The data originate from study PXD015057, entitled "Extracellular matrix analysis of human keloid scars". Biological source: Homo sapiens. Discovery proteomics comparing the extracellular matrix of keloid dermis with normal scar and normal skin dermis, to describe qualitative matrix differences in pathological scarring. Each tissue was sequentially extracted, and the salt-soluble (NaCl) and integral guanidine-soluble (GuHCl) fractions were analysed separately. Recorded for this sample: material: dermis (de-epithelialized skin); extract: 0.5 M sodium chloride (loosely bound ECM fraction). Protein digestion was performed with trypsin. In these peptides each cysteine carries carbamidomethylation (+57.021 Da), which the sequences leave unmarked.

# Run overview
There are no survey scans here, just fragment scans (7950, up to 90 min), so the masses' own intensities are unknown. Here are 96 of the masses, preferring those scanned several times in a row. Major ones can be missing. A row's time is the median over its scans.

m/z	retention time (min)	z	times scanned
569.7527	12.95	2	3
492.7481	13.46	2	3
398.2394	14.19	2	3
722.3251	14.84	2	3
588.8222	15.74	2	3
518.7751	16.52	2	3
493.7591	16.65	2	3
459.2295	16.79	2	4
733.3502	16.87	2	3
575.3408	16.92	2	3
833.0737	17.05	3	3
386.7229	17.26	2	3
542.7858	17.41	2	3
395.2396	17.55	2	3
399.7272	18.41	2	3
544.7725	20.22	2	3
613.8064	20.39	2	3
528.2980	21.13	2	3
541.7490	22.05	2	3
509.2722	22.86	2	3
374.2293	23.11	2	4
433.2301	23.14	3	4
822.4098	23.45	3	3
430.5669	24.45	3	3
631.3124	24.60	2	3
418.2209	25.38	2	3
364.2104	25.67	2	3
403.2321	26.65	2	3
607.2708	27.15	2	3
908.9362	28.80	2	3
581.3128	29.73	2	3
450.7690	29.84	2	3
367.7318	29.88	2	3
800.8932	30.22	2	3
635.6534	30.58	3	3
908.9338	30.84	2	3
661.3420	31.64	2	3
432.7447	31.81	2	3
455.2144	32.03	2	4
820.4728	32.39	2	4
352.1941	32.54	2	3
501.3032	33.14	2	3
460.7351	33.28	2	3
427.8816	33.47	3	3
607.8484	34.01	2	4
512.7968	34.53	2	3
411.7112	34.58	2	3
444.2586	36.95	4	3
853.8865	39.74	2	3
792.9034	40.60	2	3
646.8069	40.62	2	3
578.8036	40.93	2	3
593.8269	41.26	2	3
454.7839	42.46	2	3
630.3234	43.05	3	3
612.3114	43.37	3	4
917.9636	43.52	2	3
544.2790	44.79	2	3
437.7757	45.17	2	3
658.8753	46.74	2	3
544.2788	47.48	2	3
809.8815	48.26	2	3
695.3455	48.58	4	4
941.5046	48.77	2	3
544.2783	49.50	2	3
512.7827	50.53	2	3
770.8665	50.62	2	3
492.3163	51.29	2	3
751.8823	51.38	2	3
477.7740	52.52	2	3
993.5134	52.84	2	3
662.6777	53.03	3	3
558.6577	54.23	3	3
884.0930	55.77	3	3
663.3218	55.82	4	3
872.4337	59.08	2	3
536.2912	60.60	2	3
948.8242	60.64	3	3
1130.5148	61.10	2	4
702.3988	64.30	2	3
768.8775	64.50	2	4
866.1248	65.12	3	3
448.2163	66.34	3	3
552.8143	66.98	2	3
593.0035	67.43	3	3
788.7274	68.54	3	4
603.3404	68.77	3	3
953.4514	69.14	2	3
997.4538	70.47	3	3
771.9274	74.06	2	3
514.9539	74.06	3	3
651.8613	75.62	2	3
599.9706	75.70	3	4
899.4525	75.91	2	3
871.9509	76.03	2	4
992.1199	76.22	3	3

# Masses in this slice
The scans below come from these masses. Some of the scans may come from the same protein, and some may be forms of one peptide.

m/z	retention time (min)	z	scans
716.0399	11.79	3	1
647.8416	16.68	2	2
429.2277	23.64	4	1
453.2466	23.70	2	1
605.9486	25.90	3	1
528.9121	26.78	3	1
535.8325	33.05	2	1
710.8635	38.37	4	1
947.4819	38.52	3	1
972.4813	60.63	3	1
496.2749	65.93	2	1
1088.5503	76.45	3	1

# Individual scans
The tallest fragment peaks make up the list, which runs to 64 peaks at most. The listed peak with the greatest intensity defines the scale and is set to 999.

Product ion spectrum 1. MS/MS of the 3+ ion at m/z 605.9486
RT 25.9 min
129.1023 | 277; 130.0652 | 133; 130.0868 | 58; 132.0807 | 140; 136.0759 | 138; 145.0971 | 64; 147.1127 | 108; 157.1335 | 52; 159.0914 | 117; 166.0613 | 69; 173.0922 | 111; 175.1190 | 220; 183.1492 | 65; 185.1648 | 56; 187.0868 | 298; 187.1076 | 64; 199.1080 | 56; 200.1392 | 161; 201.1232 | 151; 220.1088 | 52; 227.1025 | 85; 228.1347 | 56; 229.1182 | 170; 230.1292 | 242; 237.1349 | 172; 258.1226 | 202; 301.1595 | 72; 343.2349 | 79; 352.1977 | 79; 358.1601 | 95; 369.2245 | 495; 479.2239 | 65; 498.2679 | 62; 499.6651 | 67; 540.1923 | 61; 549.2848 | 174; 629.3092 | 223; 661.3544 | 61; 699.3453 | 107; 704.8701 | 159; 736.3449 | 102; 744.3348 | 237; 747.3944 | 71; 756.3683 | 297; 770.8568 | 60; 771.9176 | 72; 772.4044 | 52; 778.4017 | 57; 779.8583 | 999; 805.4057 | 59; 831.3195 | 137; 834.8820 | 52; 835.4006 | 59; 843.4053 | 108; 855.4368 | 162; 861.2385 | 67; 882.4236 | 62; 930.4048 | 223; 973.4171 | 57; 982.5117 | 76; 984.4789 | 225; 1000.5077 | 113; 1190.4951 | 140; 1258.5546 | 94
Candidate: AWSGRPASCVDMEPPR 99%
Peak annotations:
mz,ion
159.0914,immonium W
175.1190,y1
230.1292,a2
258.1226,b2
301.1595,int SGR
352.1977,y3-NH3
369.2245,y3
498.2679,y4
629.3092,y5
736.3449,y13^2+
744.3348,y6
770.8568,y14-H2O^2+
779.8583,y14^2+
843.4053,y7
1258.5546,y11
Likely interfering peptide: VEEVGPYTYR (2+), giving b2 229.1182, b3 358.1601, y5 699.3453, y6 756.3683, y7 855.4368, y8 984.4789

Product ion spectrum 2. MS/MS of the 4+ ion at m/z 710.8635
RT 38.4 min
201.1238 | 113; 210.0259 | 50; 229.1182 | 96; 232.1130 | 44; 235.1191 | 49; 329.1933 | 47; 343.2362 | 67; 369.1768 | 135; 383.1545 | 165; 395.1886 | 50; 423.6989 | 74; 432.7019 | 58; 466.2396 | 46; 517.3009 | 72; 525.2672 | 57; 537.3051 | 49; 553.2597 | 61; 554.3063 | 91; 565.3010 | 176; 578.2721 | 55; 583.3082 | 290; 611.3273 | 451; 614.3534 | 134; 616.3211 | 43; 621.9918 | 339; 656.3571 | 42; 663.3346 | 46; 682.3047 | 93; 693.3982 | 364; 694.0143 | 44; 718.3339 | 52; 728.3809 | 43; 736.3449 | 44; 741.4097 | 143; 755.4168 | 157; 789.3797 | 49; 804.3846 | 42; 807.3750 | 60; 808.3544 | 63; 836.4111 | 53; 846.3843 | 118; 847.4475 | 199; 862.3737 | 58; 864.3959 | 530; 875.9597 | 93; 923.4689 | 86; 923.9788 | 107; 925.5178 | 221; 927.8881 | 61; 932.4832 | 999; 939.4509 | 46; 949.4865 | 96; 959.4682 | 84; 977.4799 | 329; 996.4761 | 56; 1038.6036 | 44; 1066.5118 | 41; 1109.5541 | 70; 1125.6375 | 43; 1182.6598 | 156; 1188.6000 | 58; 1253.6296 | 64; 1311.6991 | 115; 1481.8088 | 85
Candidate: unknown

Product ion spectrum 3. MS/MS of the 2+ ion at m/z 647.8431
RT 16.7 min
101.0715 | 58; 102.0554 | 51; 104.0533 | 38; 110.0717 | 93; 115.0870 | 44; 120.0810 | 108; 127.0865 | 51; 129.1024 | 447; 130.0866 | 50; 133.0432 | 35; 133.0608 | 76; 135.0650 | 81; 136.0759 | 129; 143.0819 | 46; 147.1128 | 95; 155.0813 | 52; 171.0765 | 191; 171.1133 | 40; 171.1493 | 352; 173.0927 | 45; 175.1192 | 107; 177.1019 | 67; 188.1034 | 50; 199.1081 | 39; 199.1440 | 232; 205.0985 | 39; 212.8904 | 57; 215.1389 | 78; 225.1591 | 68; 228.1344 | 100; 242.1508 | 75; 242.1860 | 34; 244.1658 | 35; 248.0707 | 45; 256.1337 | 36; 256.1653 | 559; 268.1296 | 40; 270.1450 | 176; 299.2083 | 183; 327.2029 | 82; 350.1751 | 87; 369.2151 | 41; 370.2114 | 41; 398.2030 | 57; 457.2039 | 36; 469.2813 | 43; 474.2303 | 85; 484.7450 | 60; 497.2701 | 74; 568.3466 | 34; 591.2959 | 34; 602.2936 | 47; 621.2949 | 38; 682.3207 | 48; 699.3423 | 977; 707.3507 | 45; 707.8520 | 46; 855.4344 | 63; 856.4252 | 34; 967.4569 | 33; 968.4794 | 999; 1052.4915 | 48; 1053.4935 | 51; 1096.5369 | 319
Candidate: VVGAP[Oxidation]GVPGAP[Oxidation]GER 75%; none of these 25%
Peak annotations:
mz,ion
102.0554,immonium E
127.0865,int PG-CO
143.0819,int P[Oxidation]G-CO
155.0813,int PG
171.0765,int P[Oxidation]G
171.1493,a2
175.1192,y1
199.1440,b2
228.1344,int VGA
256.1653,b3
270.1450,int P[Oxidation]GV
299.2083,a4
327.2029,b4
350.1751,y7^2+
457.2039,y4-NH3
474.2303,y4
484.7450,y10^2+
497.2701,b6
602.2936,y6
682.3207,y7-NH3
699.3423,y7
855.4344,y9
968.4794,y10
1096.5369,y12

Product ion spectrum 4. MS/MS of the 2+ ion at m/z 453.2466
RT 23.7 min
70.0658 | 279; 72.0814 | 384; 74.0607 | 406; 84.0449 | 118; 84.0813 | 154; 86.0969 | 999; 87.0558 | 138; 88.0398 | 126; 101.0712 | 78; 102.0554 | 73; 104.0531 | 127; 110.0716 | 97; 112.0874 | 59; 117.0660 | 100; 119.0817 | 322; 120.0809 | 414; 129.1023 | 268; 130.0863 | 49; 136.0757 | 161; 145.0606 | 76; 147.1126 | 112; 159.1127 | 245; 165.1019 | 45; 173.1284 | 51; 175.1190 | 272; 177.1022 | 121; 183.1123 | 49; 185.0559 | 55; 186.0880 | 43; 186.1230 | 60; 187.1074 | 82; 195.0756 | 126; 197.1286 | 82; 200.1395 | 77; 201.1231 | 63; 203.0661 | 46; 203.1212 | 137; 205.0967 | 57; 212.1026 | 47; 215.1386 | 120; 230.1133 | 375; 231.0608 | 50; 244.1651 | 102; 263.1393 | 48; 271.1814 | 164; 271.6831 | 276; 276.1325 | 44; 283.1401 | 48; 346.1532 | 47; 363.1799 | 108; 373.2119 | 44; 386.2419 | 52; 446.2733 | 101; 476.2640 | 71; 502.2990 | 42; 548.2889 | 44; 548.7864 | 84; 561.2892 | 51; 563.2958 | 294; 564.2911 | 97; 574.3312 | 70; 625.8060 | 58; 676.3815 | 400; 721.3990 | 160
Candidate: TQLSIGMR 99%
Peak annotations:
mz,ion
74.0607,a1
84.0449,immonium Q-NH3
86.0969,immonium L/I
101.0712,immonium Q
104.0531,immonium M
112.0874,immonium R-NH3
175.1190,y1
212.1026,b2-H2O
230.1133,b2
346.1532,y3-NH3
363.1799,y3
476.2640,y4
563.2958,y5
676.3815,y6

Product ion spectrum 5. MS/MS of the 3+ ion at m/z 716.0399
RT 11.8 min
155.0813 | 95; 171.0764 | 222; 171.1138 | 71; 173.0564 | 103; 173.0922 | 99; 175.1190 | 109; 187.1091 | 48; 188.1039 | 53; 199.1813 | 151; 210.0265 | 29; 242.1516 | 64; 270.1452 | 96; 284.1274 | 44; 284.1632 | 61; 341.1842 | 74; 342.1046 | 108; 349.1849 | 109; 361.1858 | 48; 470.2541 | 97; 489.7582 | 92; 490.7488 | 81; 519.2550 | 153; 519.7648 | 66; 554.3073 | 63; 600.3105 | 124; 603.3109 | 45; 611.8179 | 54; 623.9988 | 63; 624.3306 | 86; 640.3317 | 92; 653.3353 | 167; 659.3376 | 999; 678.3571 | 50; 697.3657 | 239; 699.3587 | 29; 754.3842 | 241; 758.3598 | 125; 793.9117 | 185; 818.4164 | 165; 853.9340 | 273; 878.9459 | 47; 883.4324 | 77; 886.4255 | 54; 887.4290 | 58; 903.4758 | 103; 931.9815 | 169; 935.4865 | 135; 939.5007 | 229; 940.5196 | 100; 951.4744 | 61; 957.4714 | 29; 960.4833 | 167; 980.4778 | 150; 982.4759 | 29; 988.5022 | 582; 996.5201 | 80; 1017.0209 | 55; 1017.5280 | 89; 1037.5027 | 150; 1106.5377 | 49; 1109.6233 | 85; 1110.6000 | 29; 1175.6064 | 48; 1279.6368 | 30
Candidate: GLP[Oxidation]GVAGRP[Oxidation]GAKGP[Oxidation]EGPP[Oxidation]GPTGR 35%; none of these 65%
Peak annotations:
mz,ion
171.1138,b2
175.1190,y1
270.1452,int P[Oxidation]GV
284.1274,int EGP
284.1632,b3
341.1842,b4
349.1849,y7^2+
554.3073,int P[Oxidation]GVAGR
600.3105,y6
659.3376,y21^3+
697.3657,y7
754.3842,y8
818.4164,y17^2+
853.9340,y18^2+
883.4324,y9
903.4758,y19^2+
931.9815,y20^2+
988.5022,y21^2+

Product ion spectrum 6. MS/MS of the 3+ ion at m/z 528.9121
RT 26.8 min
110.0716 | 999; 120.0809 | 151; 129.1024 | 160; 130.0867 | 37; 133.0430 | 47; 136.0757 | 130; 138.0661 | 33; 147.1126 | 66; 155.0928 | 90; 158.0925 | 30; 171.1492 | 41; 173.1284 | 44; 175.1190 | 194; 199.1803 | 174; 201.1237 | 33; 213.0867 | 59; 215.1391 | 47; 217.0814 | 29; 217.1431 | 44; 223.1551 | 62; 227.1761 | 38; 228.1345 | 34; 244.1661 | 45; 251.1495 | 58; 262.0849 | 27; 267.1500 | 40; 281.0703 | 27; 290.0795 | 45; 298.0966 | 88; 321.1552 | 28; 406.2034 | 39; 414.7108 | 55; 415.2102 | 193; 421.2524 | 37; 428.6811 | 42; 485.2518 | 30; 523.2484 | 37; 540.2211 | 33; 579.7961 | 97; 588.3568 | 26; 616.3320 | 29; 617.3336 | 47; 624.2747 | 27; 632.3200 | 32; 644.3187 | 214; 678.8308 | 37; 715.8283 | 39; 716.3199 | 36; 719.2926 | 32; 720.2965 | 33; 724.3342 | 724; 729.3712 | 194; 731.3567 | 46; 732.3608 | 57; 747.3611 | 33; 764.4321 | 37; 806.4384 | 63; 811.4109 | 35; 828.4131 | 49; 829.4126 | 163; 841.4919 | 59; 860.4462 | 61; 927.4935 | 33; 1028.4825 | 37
Candidate: HCELCRPFFYR 99%
Peak annotations:
mz,ion
110.0716,immonium H
120.0809,immonium F
133.0430,immonium C(cam)
136.0757,immonium Y
158.0925,y1-NH3
175.1190,y1
262.0849,int CE-CO
290.0795,int CE
298.0966,b2
321.1552,y2-NH3
428.6811,b6^2+
485.2518,y3
540.2211,b4
579.7961,y8^2+
624.2747,b9^2+
632.3200,y4
644.3187,y9^2+
724.3342,y10^2+
729.3712,y5
1028.4825,y7-NH3

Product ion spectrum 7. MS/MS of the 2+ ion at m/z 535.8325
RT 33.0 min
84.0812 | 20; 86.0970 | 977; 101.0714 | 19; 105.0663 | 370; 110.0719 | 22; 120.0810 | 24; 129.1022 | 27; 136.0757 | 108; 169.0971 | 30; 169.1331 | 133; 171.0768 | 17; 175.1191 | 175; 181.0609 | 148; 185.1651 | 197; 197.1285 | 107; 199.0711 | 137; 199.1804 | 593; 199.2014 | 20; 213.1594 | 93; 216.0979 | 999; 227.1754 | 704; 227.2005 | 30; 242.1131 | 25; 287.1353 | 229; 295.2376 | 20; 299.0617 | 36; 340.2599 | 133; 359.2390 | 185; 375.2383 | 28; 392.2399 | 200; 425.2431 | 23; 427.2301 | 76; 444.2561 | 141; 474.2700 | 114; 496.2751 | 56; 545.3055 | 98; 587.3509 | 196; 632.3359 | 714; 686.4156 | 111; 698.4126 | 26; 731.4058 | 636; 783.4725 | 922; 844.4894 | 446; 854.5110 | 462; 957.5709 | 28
Candidate: LLIVSTPTAR 99%
Peak annotations:
mz,ion
86.0970,immonium L/I
175.1191,y1
185.1651,int IV-CO
199.1804,a2
213.1594,int IV
227.1754,b2
340.2599,b3
427.2301,y4-NH3
444.2561,y4
545.3055,y5
632.3359,y6
731.4058,y7
844.4894,y8
957.5709,y9

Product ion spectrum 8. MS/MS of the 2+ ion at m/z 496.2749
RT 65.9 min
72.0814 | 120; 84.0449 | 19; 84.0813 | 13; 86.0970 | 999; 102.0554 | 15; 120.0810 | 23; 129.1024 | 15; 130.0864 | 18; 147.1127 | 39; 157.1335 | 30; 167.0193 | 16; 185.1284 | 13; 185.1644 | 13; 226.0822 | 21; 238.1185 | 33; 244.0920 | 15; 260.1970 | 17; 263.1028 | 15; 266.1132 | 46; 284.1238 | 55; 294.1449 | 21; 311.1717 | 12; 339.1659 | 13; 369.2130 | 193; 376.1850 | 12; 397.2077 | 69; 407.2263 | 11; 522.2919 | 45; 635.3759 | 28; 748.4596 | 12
Candidate: ENLLDFIK 99%
Peak annotations:
mz,ion
84.0449,immonium E-H2O
84.0813,immonium K-NH3
86.0970,immonium L/I
102.0554,a1
120.0810,immonium F
129.1024,y1-H2O
130.0864,y1-NH3
147.1127,y1
226.0822,b2-H2O
244.0920,b2
260.1970,y2
263.1028,int DF
339.1659,b3-H2O
376.1850,int LDF
522.2919,y4
635.3759,y5
748.4596,y6

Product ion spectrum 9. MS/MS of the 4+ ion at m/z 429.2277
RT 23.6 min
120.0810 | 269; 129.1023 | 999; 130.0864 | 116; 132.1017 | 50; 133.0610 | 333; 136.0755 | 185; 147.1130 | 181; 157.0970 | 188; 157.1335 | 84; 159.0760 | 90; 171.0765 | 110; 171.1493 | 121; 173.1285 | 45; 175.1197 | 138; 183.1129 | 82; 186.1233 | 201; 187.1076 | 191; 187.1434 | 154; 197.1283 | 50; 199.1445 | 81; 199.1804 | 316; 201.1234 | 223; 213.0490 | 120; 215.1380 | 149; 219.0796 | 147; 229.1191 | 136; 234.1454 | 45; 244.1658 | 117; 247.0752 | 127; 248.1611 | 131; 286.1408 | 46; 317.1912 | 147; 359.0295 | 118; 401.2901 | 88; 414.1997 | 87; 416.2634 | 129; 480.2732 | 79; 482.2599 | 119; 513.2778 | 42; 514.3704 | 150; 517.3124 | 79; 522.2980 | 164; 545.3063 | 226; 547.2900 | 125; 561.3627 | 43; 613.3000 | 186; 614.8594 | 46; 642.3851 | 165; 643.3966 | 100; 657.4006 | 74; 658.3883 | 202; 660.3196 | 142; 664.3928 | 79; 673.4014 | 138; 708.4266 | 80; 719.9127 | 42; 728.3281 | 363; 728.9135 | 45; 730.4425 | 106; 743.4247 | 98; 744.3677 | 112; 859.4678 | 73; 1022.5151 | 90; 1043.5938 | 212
Candidate: LIDVNHYAKDEVAAR 98%
Peak annotations:
mz,ion
136.0755,immonium Y
175.1197,y1
199.1804,a2
317.1912,y3
416.2634,y4
545.3063,y5
744.3677,y13^2+
859.4678,y8

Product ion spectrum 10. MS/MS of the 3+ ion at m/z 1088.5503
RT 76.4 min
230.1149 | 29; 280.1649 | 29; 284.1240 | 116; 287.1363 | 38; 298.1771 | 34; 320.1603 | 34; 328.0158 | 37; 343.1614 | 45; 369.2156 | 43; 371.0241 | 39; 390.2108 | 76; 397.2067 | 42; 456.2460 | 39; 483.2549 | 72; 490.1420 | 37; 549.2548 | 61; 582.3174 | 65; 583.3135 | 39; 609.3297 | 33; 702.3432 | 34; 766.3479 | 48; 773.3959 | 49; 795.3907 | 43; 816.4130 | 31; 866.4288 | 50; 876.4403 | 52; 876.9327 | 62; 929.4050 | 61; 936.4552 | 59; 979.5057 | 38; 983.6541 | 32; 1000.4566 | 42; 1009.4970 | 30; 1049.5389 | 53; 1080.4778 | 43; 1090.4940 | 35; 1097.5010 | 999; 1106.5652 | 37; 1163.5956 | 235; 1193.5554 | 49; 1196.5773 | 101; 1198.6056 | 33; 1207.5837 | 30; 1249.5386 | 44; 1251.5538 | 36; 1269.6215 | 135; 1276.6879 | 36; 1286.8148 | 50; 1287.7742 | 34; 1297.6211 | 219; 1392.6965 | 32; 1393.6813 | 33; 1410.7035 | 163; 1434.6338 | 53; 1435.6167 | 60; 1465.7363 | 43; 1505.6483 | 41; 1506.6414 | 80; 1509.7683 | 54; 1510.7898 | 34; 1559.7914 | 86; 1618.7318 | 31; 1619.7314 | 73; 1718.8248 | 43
Candidate: MKETAEAYLGQPVKHAVITVPAYFNDSQR 90%
Peak annotations:
mz,ion
280.1649,int TVP-H2O
298.1771,int TVP
369.2156,int TVPA
390.2108,y3
549.2548,y9^2+
766.3479,y6
929.4050,y7
1000.4566,y8
1080.4778,y9-NH3
1097.5010,y9
1196.5773,y10
1297.6211,y11
1392.6965,y12-H2O
1393.6813,y12-NH3
1410.7035,y12
1509.7683,y13

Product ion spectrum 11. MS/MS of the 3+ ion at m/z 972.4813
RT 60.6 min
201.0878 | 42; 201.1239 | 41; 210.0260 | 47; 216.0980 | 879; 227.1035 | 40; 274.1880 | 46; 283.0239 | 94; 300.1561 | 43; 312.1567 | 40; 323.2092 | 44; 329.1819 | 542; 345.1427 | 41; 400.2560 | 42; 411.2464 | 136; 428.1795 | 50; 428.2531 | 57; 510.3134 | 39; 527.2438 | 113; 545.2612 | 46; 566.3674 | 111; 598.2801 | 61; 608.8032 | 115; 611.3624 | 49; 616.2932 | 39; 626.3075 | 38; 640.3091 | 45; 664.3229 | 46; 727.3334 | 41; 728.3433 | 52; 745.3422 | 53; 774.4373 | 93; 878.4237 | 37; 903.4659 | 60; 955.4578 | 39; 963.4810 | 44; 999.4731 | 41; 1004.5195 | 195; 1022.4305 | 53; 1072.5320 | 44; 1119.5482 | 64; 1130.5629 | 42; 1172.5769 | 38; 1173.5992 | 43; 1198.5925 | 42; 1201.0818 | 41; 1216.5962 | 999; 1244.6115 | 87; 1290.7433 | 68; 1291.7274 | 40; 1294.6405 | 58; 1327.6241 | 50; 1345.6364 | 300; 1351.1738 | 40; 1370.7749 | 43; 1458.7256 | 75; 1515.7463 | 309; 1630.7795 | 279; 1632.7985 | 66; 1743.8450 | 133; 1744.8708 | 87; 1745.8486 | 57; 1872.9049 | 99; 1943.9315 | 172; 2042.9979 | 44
Candidate: SQLVSGEATVAELDGLEPDTEYTVHVR 99%
Peak annotations:
mz,ion
201.0878,int EA
201.1239,int TV
216.0980,b2
227.1035,int EP
274.1880,y2
300.1561,int VAE
312.1567,b3-NH3
329.1819,b3
345.1427,int SGEA
400.2560,a4
411.2464,y3
428.2531,b4
510.3134,y4
608.8032,y10^2+
611.3624,y5
664.3229,y11-H2O^2+
774.4373,y6
903.4659,y7
963.4810,y17-H2O^2+
1004.5195,y8
1072.5320,y19^2+
1119.5482,y9
1172.5769,b12
1198.5925,y10-H2O
1201.0818,y22^2+
1216.5962,y10
1244.6115,y23^2+
1327.6241,y11-H2O
1345.6364,y11
1458.7256,y12
1515.7463,y13
1630.7795,y14
1743.8450,y15
1872.9049,y16
1943.9315,y17
2042.9979,y18

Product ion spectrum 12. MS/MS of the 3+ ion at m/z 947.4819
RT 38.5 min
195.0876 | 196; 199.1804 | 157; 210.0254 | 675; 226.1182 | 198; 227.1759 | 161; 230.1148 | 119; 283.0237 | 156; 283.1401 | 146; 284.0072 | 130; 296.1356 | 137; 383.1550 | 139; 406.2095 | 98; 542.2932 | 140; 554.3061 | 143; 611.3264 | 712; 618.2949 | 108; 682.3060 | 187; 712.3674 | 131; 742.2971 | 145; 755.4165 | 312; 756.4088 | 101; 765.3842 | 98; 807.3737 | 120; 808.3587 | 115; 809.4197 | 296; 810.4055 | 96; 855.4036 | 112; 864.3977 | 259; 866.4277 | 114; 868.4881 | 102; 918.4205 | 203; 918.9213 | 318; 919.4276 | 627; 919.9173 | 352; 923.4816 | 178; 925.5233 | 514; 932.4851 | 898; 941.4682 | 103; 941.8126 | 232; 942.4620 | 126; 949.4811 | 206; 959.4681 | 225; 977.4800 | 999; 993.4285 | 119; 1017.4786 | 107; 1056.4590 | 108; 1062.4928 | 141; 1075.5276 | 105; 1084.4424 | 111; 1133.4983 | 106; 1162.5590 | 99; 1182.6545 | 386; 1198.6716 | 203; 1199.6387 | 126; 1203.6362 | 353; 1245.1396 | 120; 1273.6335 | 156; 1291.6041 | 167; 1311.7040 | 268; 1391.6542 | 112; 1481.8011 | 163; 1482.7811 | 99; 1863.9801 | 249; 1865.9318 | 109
Candidate: no confident match

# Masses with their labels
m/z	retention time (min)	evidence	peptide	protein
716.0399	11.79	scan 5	GLP[Oxidation]GVAGRP[Oxidation]GAKGP[Oxidation]EGPP[Oxidation]GPTGR (only a guess)	COL7A1, if the peptide is right
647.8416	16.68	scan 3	VVGAP[Oxidation]GVPGAP[Oxidation]GER (uncertain)	COL7A1, if the peptide is right
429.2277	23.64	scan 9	LIDVNHYAKDEVAAR	SPTAN1
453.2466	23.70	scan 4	TQLSIGMR	COL6A6
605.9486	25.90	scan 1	AWSGRPASCVDMEPPR	SRPX
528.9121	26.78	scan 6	HCELCRPFFYR	LAMB2
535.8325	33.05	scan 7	LLIVSTPTAR	SRPX
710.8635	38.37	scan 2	unassigned	-
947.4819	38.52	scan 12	unassigned	-
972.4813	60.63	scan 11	SQLVSGEATVAELDGLEPDTEYTVHVR	COL7A1
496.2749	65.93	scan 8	ENLLDFIK	P4HB
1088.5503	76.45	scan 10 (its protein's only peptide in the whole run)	MKETAEAYLGQPVKHAVITVPAYFNDSQR	HSPA6 (rests on one peptide)

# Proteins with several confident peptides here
- Scans 1 and 7: 2 peptides of Sushi repeat-containing protein SRPX (SRPX, P78539). These scans cover residues 166-181 and 342-351 of its 464 residues.